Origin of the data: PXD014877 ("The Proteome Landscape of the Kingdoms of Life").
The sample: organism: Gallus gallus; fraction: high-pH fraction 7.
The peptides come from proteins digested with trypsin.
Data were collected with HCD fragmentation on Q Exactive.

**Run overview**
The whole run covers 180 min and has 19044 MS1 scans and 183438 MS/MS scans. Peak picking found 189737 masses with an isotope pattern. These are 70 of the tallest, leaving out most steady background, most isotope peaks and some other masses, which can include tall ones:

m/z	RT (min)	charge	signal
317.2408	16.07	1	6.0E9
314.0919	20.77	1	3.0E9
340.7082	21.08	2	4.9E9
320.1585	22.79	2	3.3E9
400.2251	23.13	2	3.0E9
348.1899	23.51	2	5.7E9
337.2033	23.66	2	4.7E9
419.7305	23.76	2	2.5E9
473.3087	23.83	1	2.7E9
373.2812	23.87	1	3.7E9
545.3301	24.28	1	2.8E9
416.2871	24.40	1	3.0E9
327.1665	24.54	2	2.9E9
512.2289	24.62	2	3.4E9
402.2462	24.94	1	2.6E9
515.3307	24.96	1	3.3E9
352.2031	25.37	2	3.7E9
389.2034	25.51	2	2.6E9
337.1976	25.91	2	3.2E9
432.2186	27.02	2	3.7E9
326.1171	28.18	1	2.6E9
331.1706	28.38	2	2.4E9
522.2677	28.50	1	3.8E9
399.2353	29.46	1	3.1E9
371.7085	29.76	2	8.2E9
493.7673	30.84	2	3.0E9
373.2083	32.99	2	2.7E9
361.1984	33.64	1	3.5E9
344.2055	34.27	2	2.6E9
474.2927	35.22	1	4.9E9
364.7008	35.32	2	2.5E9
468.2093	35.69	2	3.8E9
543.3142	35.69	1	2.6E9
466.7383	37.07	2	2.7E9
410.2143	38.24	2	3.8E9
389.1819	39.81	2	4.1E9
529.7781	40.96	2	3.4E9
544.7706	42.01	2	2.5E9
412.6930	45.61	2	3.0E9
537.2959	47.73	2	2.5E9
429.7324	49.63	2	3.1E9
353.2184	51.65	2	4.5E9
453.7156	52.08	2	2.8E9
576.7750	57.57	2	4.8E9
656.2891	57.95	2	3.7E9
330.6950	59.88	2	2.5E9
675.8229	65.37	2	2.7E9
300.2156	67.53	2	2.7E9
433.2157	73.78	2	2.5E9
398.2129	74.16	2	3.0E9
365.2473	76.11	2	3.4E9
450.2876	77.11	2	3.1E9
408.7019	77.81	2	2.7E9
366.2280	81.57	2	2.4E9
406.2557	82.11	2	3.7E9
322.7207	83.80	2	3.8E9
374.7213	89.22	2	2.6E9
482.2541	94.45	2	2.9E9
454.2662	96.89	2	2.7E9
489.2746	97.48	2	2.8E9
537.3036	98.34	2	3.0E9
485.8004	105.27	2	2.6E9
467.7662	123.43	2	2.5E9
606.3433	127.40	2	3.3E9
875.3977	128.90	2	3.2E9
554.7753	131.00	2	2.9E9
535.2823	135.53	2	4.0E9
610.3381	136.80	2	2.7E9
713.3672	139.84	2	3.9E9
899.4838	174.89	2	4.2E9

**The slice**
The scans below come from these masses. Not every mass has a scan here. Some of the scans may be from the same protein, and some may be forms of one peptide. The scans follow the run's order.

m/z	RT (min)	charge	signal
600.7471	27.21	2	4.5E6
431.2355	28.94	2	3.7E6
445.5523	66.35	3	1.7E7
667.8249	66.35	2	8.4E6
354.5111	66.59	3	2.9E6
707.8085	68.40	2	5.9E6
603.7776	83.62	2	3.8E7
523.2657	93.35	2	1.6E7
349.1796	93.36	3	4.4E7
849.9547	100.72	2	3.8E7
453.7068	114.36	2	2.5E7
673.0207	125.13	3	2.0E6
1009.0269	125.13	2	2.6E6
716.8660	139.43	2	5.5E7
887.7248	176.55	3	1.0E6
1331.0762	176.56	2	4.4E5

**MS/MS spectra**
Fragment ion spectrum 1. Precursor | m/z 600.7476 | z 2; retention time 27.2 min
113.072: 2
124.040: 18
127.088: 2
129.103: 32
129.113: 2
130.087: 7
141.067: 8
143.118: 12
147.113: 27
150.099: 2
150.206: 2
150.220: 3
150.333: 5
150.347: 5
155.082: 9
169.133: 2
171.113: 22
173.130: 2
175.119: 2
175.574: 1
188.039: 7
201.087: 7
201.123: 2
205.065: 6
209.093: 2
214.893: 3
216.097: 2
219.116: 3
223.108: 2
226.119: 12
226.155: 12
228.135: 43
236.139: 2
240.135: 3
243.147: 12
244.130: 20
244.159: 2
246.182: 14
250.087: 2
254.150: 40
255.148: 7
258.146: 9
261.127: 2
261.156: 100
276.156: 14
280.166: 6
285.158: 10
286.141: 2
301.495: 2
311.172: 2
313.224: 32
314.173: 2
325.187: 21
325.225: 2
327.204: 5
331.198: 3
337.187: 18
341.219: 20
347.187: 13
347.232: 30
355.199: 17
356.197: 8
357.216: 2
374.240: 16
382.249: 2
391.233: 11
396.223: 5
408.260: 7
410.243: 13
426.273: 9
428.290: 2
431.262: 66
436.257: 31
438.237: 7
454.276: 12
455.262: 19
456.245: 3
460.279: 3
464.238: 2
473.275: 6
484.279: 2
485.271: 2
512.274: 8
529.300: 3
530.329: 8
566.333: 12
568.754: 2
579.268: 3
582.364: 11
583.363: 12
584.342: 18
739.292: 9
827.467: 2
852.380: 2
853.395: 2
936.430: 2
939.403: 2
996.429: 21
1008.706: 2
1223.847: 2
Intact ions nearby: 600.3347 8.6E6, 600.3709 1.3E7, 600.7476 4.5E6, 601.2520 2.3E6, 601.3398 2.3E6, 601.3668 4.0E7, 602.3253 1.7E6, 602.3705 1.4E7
Possible peptides:
- GM(ox)GSLC(cam)DESTK: 0.90
Ion assignments:
129.103  y1-18
130.087  y1-17
141.067  b2-64
147.113  y1
205.065  b2
464.238  y4
579.268  y5
739.292  y6
852.380  y7
939.403  y8
996.429  y9

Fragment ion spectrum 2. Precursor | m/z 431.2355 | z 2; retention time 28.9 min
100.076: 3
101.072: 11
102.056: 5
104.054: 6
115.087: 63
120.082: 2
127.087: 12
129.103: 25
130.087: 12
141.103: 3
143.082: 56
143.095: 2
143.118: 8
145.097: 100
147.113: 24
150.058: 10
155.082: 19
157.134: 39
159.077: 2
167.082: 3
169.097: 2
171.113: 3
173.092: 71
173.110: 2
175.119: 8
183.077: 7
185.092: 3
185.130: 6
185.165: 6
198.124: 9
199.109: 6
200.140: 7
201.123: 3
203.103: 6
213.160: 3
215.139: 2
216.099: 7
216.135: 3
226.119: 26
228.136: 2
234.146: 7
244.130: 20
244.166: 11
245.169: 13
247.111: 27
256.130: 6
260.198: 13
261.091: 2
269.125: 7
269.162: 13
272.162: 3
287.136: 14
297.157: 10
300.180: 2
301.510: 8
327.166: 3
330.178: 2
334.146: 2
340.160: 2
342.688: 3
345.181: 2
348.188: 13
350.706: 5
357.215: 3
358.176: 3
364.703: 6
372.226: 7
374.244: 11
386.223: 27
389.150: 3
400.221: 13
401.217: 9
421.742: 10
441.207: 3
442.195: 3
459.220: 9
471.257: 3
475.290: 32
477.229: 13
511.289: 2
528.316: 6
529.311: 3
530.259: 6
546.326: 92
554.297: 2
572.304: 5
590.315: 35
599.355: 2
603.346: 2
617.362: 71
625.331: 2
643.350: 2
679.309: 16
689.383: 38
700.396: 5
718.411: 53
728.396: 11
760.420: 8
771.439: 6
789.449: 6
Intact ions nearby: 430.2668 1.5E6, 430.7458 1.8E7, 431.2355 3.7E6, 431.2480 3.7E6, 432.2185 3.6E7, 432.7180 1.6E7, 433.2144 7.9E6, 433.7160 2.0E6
Possible peptides:
- TAVLENSK: 0.98
Ion assignments:
102.056  E immonium
129.103  y1-18
130.087  y1-17
145.097  a2
147.113  y1
155.082  b2-18
173.092  b2
216.135  y2-18
234.146  y2
244.166  a3
272.162  b3
330.178  y3-18
348.188  y3
459.220  y4-18
477.229  y4
572.304  y5-18
590.315  y5
689.383  y6
760.420  y7

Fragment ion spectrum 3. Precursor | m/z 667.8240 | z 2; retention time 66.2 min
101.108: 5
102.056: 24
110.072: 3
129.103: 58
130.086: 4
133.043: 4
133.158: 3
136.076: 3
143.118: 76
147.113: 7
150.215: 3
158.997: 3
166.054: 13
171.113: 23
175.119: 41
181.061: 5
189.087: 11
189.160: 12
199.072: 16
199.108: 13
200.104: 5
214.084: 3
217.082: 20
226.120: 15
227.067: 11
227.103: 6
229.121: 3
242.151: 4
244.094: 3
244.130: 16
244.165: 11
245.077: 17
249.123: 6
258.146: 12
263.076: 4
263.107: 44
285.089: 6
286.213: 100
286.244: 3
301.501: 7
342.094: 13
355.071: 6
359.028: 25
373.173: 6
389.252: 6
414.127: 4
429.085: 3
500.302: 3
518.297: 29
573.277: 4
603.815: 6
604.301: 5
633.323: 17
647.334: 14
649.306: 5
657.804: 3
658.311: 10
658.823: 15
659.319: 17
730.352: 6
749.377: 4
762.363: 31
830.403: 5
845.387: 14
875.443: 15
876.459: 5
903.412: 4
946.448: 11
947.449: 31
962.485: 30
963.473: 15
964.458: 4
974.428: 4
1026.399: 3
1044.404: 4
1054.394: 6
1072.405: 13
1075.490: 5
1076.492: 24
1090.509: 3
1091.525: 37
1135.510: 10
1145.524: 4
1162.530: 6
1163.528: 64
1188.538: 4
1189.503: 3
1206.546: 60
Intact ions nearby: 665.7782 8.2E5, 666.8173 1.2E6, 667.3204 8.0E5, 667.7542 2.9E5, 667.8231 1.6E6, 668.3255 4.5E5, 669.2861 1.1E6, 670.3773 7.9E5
Possible peptides:
- KDESLEDTLER: 0.99
Ion assignments:
101.108  a1
102.056  E immonium
175.119  y1
226.120  b2-18
227.103  b2-17
244.130  b2
373.173  b3
518.297  y4
633.323  y5
658.823  precursor-18^2
659.319  precursor-17^2
762.363  y6
875.443  y7
962.485  y8
1091.525  y9
1188.538  y10-18
1206.546  y10

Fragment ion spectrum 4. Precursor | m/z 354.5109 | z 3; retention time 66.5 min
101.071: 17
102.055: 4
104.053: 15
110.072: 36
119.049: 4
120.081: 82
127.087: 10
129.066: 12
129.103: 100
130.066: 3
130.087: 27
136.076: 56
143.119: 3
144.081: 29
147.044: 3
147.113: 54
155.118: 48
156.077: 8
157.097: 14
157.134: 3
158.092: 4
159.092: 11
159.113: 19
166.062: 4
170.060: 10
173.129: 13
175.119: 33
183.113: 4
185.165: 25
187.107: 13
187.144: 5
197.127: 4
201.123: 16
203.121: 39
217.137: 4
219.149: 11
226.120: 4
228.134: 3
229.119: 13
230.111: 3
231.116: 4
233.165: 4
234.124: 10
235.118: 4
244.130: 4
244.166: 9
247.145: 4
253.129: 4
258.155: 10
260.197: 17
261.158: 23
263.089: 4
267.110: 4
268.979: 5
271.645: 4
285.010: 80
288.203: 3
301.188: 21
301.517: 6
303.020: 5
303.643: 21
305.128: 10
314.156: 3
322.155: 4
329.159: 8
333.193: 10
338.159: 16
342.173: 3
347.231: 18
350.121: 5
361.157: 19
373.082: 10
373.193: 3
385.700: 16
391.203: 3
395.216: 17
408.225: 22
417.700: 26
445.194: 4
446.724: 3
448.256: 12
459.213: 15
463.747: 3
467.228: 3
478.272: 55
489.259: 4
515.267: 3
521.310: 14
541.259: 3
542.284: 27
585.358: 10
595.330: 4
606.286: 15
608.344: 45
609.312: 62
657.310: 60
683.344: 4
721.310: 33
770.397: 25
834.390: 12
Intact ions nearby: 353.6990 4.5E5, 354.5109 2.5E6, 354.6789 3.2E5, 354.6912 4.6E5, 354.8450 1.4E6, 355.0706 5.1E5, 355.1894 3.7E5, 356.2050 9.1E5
Possible peptides:
- AGVIDFHM(ox)R: 0.99
Ion assignments:
101.071  a2
104.053  M immonium
110.072  H immonium
120.081  F immonium
129.066  b2
158.092  y1-17
175.119  y1
228.134  b3
230.111  y3^2
258.155  y2-64
271.645  y4-64^2
303.643  y4^2
305.128  y2-17
322.155  y2
329.159  y5-64^2
361.157  y5^2
385.700  y6-64^2
395.216  y3-64
417.700  y6^2
459.213  y3
467.228  y7^2
542.284  y4-64
606.286  y4
657.310  y5-64
721.310  y5
770.397  y6-64
834.390  y6

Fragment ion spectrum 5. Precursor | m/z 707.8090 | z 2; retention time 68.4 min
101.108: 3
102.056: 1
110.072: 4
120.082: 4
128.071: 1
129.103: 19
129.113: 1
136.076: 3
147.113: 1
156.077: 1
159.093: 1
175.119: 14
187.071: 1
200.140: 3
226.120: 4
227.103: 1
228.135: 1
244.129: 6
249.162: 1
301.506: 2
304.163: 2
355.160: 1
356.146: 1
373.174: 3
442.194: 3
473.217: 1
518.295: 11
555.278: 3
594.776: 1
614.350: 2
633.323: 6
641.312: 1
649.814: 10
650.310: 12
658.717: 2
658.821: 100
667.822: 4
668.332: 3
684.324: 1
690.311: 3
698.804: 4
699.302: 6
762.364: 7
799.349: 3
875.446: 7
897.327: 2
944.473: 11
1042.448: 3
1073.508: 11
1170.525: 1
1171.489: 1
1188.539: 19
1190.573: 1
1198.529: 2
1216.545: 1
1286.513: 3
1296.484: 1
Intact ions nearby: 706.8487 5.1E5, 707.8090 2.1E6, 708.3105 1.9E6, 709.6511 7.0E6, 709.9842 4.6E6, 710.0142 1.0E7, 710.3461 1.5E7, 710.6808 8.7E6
Compared with scan 3, this peptide measures about 79.97 Da heavier. Recurring here: that scan's b2, b3, y1, y4, y5, y6 and y7. Moved by the same mass: that scan's y8 to 1042.448, y9 to 1171.489, y10 to 1286.513.
Possible peptides:
- KDES(ph)LEDTLER: 0.99
Ion assignments:
101.108  a1
102.056  E immonium
129.113  R immonium
175.119  y1
226.120  b2-18
227.103  b2-17
244.129  b2
304.163  y2
355.160  b3-18
356.146  b3-17
373.174  b3
442.194  b4-98
518.295  y4
555.278  b5-98
594.776  y10-98^2
633.323  y5
658.821  precursor-98^2
684.324  b6-98
698.804  precursor-18^2
699.302  precursor-17^2
762.364  y6
799.349  b7-98
875.446  y7
897.327  b7
944.473  y8-98
1042.448  y8
1073.508  y9-98
1171.489  y9
1188.539  y10-98
1286.513  y10

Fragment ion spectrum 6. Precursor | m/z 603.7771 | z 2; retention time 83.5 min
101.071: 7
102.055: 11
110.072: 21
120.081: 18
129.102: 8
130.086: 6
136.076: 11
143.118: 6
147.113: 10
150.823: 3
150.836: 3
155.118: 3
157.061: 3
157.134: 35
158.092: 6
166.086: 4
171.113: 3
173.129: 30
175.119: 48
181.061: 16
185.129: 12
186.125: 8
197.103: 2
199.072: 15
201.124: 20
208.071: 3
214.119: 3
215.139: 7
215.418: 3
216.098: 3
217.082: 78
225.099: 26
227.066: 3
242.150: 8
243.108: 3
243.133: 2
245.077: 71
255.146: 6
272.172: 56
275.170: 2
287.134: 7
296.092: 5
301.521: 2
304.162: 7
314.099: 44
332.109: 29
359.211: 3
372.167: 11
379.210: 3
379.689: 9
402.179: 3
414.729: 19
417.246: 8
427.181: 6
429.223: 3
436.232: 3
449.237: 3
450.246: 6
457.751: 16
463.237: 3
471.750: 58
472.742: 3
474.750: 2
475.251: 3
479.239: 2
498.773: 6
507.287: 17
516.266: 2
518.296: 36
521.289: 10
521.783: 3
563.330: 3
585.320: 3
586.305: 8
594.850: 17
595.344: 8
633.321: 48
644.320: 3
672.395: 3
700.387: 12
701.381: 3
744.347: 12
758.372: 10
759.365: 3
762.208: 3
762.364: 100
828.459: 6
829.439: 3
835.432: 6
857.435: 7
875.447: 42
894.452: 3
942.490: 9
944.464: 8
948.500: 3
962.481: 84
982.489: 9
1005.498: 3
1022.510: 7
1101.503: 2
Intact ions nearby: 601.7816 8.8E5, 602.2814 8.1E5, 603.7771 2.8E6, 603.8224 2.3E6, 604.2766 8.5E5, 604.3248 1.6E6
Against scan 3, the neutral mass is about 128.09 Da lighter. Shared peaks include that scan's y1, y4, y5, y6, y7 and y8. Moved by the same mass: that scan's b3 to 245.077 (b2 here).
Possible peptides:
- DESLEDTLER: 0.99
Ion assignments:
102.055  E immonium
158.092  y1-17
173.129  int SL-28
175.119  y1
201.124  int SL
215.139  int TL
217.082  a2
227.066  b2-18
243.133  int LE
245.077  b2
287.134  y2-17
304.162  y2
314.099  b3-18
332.109  b3
417.246  y3
427.181  b4-18
429.223  y7-18^2
472.742  y8-18^2
518.296  y4
633.321  y5
744.347  y6-18
762.364  y6
857.435  y7-18
875.447  y7
944.464  y8-18
962.481  y8

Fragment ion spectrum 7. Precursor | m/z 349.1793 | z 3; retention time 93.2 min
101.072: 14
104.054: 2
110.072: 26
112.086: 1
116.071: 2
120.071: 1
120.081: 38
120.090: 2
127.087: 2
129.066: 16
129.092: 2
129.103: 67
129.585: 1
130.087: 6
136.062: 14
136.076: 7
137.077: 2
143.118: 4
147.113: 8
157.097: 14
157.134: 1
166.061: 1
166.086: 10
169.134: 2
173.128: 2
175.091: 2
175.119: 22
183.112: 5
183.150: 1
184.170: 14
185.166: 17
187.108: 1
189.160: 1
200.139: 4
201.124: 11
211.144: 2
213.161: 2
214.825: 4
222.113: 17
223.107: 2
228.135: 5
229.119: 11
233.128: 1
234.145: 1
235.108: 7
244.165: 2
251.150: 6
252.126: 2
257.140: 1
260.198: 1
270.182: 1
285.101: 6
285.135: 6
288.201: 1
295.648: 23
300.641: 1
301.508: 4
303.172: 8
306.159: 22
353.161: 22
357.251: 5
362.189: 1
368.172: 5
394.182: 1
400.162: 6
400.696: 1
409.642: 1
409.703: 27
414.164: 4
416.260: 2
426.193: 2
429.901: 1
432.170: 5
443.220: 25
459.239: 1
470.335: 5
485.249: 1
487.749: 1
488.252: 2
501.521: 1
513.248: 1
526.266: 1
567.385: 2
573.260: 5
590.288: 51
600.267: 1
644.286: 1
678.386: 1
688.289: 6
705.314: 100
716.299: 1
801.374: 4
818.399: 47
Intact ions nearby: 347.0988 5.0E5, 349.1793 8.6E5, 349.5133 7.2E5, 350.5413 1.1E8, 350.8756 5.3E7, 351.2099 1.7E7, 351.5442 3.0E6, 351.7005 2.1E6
Relative to scan 4, this peptide measures about 15.99 Da lighter. Shared peaks include scan 4's b2, b3 and y1. Shifted by that mass, divided by the ion's charge: scan 4's y2 to 306.159, y3 to 443.220, y3^2 to 222.113, y4 to 590.288, y4^2 to 295.648.
Possible peptides:
- AGVIDFHMR: 0.99
Ion assignments:
101.072  a2
104.054  M immonium
110.072  H immonium
112.086  R-17 immonium
120.081  F immonium
129.066  b2
129.103  int GV-28
157.097  int GV
175.119  y1
185.166  int VI-28
200.139  a3
201.124  int ID-28
213.161  int VI
222.113  y3^2
228.135  b3
229.119  int ID
257.140  int FH-28
270.182  int GVI
285.135  int FH
295.648  y4^2
306.159  y2
353.161  y5^2
400.162  int DFH
400.696  y6-18^2
409.703  y6^2
426.193  y3-17
443.220  y3
459.239  y7^2
487.749  y8^2
488.252  y8^2 13C
513.248  int IDFH
573.260  y4-17
590.288  y4
688.289  y5-17
705.314  y5
801.374  y6-17
818.399  y6

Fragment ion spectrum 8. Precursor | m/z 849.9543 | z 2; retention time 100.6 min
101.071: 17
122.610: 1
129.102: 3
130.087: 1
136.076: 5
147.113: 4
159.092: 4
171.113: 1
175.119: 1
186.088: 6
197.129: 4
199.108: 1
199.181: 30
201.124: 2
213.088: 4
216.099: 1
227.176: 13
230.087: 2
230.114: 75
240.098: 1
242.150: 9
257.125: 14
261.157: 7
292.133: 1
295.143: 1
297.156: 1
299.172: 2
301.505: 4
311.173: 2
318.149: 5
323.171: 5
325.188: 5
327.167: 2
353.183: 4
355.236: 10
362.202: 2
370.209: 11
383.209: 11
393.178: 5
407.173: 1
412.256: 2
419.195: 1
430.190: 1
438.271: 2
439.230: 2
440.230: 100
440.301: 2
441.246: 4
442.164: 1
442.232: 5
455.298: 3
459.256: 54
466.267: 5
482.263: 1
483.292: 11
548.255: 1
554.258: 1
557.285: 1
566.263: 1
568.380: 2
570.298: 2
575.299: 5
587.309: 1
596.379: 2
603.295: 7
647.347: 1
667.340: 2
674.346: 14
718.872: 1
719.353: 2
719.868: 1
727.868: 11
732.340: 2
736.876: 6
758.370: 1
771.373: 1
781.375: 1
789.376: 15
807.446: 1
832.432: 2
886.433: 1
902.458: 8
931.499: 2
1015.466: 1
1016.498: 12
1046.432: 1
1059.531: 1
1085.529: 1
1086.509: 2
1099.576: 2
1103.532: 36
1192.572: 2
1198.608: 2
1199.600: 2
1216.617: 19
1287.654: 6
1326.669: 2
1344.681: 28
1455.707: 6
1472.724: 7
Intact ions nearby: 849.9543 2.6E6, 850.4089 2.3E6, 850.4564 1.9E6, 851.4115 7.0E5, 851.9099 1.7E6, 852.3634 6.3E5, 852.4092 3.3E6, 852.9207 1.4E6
Possible peptides:
- LIQGALSNLDSQPTNK: 0.99
Ion assignments:
101.071  Q immonium
129.102  y1-18
130.087  y1-17
147.113  y1
171.113  int PT-28
186.088  int QG
199.108  int PT
199.181  a2
201.124  int LS
216.099  int SQ
227.176  b2
242.150  int IQ
257.125  int QGA
261.157  y2
299.172  int IQG
327.167  int QPT
355.236  b3
362.202  y3
370.209  int IQGA
412.256  b4
430.190  int SNLD
441.246  y4-18
442.232  y4-17
455.298  a5
459.256  y4
466.267  b5-17
483.292  b5
568.380  a6
570.298  y5-17
587.309  y5
596.379  b6
674.346  y6
727.868  y14-18^2
736.876  y14^2
771.373  y7-18
789.376  y7
902.458  y8
1016.498  y9
1085.529  y10-18
1086.509  y10-17
1103.532  y10
1198.608  y11-18
1199.600  y11-17
1216.617  y11
1287.654  y12
1326.669  y13-18
1344.681  y13
1455.707  y14-17
1472.724  y14

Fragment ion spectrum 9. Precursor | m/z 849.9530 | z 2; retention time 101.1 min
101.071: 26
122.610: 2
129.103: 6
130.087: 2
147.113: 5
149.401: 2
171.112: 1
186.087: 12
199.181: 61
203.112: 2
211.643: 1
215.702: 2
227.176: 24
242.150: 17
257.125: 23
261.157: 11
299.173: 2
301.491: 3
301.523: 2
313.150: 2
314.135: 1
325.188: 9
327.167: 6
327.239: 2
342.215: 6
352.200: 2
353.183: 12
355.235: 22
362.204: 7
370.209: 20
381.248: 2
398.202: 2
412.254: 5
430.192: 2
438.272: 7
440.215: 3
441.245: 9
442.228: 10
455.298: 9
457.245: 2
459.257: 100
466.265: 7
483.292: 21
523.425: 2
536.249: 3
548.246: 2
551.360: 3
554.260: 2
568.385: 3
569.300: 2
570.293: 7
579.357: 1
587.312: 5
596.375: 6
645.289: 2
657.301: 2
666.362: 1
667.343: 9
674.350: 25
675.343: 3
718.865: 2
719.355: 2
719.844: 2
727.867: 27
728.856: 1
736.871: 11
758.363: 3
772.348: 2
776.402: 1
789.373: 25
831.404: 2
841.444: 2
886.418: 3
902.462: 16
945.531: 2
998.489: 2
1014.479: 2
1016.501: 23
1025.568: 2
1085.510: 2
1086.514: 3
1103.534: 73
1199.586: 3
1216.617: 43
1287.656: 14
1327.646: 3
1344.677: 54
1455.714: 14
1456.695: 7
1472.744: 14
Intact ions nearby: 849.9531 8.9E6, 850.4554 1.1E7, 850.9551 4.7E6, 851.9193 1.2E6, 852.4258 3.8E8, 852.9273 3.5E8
Same precursor as scan 8. Shared peaks include that scan's y8, y9, y10, y11, y12, y13, y14 and y14^2.
Possible peptides:
- LIQGALSNLDSQPTNK: 0.99
Ion assignments:
101.071  Q immonium
129.103  y1-18
130.087  y1-17
147.113  y1
186.087  int QG
199.181  a2
227.176  b2
242.150  int IQ
257.125  int QGA
261.157  y2
299.173  int IQG
313.150  int SQP
327.167  int QPT
327.239  a3
355.235  b3
362.204  y3
370.209  int IQGA
412.254  b4
430.192  int SNLD
441.245  y4-18
442.228  y4-17
455.298  a5
459.257  y4
466.265  b5-17
483.292  b5
568.385  a6
569.300  y5-18
570.293  y5-17
579.357  b6-17
587.312  y5
596.375  b6
674.350  y6
727.867  y14-18^2
736.871  y14^2
772.348  y7-17
789.373  y7
841.444  precursor-17^2
902.462  y8
998.489  y9-18
1016.501  y9
1025.568  b10
1085.510  y10-18
1086.514  y10-17
1103.534  y10
1199.586  y11-17
1216.617  y11
1287.656  y12
1327.646  y13-17
1344.677  y13
1455.714  y14-17
1472.744  y14

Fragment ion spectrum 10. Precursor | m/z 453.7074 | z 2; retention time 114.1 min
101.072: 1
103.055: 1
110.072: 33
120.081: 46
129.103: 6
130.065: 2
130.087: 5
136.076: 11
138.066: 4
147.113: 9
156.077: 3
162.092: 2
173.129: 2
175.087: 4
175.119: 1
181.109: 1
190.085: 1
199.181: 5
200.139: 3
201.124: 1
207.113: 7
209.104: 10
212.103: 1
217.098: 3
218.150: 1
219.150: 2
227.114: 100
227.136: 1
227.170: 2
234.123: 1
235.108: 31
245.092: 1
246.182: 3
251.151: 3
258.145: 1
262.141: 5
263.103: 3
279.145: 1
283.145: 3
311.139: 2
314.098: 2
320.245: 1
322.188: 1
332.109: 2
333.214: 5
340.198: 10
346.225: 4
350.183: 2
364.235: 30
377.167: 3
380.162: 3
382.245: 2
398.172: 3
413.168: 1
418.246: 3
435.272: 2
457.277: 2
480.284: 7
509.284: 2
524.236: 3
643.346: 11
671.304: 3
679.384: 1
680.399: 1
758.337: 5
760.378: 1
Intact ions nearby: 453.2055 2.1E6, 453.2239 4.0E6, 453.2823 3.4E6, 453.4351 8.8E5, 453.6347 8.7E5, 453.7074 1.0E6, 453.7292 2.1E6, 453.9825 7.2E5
Possible peptides:
- FSFFDDK at M+1: 0.99
Ion assignments:
120.081  F immonium
129.103  y1-18
130.087  y1-17
147.113  y1
207.113  a2
217.098  b2-18
235.108  b2
262.141  y2
377.167  y3
524.236  y4
671.304  y5
758.337  y6

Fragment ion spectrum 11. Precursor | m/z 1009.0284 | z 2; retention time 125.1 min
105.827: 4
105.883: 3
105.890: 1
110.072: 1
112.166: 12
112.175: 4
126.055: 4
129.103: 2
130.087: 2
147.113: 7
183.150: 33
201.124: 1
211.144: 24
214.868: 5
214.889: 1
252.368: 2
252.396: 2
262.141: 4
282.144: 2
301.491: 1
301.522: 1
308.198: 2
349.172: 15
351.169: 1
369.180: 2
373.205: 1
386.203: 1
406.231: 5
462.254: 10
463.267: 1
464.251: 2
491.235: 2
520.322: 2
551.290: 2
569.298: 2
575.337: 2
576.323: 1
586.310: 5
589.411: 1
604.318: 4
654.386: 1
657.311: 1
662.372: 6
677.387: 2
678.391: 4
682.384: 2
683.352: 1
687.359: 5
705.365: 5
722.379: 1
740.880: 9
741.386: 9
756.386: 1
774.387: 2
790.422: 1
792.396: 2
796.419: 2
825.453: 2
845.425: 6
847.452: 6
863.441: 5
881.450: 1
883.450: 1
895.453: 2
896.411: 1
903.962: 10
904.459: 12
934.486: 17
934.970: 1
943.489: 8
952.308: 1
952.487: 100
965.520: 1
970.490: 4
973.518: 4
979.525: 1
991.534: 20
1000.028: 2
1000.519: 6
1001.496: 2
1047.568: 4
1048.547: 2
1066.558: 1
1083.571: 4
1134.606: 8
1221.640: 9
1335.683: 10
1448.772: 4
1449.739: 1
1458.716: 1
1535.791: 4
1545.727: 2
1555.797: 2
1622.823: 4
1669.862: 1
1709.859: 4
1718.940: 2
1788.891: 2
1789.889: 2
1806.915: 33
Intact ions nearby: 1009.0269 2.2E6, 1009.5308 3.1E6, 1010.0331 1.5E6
Possible peptides:
- LPPSSSLNSSISGQSLLSDK: 0.99
Ion assignments:
129.103  y1-18
130.087  y1-17
147.113  y1
183.150  a2
201.124  int SL
211.144  b2
262.141  y2
282.144  int PPS
308.198  b3
349.172  y3
369.180  int PPSS
386.203  int ISGQ
462.254  y4
464.251  b5-18
551.290  b6-18
569.298  b6
575.337  y5
654.386  a7
662.372  y6
682.384  b7
790.422  y7
796.419  b8
847.452  y8
883.450  b9
895.453  y18-17^2
903.962  y18^2
904.459  y18^2 13C
934.486  y9
943.489  y19-18^2
952.487  y19^2
970.490  b10
1000.028  precursor-18^2
1000.519  precursor-17^2
1047.568  y10
1066.558  b11-17
1083.571  b11
1134.606  y11
1221.640  y12
1335.683  y13
1448.772  y14
1535.791  y15
1555.797  b16
1622.823  y16
1709.859  y17
1788.891  y18-18
1789.889  y18-17
1806.915  y18

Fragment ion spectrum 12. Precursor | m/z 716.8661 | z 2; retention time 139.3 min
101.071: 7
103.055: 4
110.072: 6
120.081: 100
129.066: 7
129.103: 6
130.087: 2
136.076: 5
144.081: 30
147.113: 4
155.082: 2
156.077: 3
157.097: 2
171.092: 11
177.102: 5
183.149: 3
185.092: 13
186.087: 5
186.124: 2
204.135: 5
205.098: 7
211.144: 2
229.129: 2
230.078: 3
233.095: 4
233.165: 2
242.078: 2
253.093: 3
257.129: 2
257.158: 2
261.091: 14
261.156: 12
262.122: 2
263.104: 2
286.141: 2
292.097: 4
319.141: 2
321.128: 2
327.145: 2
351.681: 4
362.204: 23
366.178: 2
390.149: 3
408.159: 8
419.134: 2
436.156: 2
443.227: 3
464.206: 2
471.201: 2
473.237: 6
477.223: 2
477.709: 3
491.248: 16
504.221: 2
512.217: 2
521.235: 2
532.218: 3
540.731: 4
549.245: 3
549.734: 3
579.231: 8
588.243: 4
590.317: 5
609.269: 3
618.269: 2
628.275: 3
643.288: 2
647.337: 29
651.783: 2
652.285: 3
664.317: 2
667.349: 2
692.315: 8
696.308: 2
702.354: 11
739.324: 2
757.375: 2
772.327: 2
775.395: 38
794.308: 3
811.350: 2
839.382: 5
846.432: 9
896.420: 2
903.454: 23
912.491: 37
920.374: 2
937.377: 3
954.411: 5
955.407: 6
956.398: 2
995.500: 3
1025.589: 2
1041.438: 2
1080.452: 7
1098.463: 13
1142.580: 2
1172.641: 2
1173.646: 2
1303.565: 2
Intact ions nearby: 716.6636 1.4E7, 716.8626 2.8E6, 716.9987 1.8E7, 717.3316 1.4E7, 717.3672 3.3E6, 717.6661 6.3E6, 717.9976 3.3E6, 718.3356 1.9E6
Possible peptides:
- EMFLPLPQSGSAR: 0.25
Ion assignments:
101.071  Q immonium
120.081  F immonium
229.129  y2-17
233.095  a2
261.091  b2
351.681  y7^2
390.149  b3-18
408.159  b3
702.354  y7
912.491  y9
1172.641  y11
1173.646  y11 13C

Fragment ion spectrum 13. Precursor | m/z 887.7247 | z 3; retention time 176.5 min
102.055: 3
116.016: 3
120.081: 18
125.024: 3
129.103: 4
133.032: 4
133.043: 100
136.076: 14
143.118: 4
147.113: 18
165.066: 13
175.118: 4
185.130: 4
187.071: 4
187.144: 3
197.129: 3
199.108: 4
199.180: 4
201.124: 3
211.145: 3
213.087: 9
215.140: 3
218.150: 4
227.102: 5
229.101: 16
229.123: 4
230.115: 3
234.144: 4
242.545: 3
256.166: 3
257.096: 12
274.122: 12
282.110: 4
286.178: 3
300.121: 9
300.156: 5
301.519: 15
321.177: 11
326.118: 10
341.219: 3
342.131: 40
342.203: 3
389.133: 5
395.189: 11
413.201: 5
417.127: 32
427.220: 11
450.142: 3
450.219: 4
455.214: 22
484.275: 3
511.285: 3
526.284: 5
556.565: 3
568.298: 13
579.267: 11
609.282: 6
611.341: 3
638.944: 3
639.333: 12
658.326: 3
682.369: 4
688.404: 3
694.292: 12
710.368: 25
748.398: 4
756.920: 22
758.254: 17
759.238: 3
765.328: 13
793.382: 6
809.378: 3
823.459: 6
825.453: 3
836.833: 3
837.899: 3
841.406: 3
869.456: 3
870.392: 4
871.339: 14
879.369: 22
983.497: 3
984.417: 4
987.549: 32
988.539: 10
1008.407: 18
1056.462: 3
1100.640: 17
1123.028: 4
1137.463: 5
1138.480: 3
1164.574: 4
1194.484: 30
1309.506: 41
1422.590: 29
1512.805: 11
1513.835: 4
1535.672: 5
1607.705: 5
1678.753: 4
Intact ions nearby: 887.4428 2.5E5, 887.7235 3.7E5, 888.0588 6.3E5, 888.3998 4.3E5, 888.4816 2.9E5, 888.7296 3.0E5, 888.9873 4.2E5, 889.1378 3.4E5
Possible peptides:
- C(pyrocam)IC(cam)PEDILAAILDGEENADEESSK: 0.75
Ion assignments:
102.055  E immonium
116.016  a1
129.103  y1-18
133.043  C(cam) immonium
147.113  y1
229.101  a2
234.144  y2
256.166  int LAA
257.096  b2
321.177  y3
342.131  int PED
342.203  int DIL
389.133  a3
417.127  b3
450.219  y4
455.214  int PEDI
568.298  int PEDIL
579.267  y5
639.333  int PEDILA
694.292  y6
758.254  b6
765.328  y7
871.339  b7
879.369  y8
984.417  b8
1008.407  y9
1123.028  y21^2
1137.463  y10
1194.484  y11
1309.506  y12
1422.590  y13
1535.672  y14

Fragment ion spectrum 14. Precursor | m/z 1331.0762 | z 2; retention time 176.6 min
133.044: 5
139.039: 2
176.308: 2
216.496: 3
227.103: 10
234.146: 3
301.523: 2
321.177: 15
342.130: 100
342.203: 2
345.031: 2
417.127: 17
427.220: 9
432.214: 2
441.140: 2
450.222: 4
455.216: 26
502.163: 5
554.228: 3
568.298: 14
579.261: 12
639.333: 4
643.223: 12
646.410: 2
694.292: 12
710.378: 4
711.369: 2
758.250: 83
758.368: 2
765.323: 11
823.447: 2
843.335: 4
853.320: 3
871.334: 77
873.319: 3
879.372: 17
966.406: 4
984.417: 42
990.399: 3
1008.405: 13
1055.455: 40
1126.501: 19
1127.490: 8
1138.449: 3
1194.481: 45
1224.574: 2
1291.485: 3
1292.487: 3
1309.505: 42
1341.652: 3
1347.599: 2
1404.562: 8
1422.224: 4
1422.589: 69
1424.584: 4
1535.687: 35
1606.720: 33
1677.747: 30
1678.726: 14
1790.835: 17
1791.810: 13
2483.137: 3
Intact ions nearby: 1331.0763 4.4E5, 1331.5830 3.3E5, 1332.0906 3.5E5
Possible peptides:
- C(pyrocam)IC(cam)PEDILAAILDGEENADEESSK: 0.75
Ion assignments:
133.044  C(cam) immonium
227.103  int PE
234.146  y2
321.177  y3
342.130  int PED
342.203  int DIL
417.127  b3
432.214  y4-18
450.222  y4
455.216  int PEDI
502.163  int C(cam)PED
568.298  int PEDIL
579.261  y5
639.333  int PEDILA
643.223  b5
694.292  y6
758.250  b6
765.323  y7
843.335  a7
853.320  b7-18
871.334  b7
879.372  y8
966.406  b8-18
984.417  b8
990.399  y9-18
1008.405  y9
1055.455  b9
1126.501  b10
1194.481  y11
1291.485  y12-18
1292.487  y12-17
1309.505  y12
1422.589  y13
1535.687  y14
1606.720  y15
1677.747  y16
1790.835  y17

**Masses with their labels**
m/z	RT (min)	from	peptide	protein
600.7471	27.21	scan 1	GM(ox)GSLC(cam)DESTK	NOL8
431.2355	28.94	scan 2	TAVLENSK	NOL8
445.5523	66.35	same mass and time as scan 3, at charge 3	KDESLEDTLER	NOL8
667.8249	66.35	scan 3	KDESLEDTLER	NOL8
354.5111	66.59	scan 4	AGVIDFHM(ox)R	NOL8
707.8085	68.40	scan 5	KDES(ph)LEDTLER	NOL8
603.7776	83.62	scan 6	DESLEDTLER	NOL8
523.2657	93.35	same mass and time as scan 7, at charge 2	AGVIDFHMR	NOL8
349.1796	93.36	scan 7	AGVIDFHMR	NOL8
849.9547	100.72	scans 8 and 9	LIQGALSNLDSQPTNK	NOL8
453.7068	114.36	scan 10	FSFFDDK at M+1	NOL8
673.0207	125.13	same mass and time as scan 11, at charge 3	LPPSSSLNSSISGQSLLSDK	NOL8
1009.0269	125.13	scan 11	LPPSSSLNSSISGQSLLSDK	NOL8
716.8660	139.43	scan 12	EMFLPLPQSGSAR (only a guess)	NOL8, if the peptide is right
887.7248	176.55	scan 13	C(pyrocam)IC(cam)PEDILAAILDGEENADEESSK (uncertain)	NOL8, if the peptide is right
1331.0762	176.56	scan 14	C(pyrocam)IC(cam)PEDILAAILDGEENADEESSK (uncertain)	NOL8, if the peptide is right

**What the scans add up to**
- Scans 1, 2, 3, 4, 5, 6, 7, 8, 9, 10 and 11: 8 peptides of Nucleolar protein 8 (NOL8, A0A8V1A7W3). These scans cover residues 124-132, 268-287, 401-408, 592-602, 801-816, 838-848 and 1071-1077 of its 1195 residues. Scans 12, 13 and 14 may belong here too.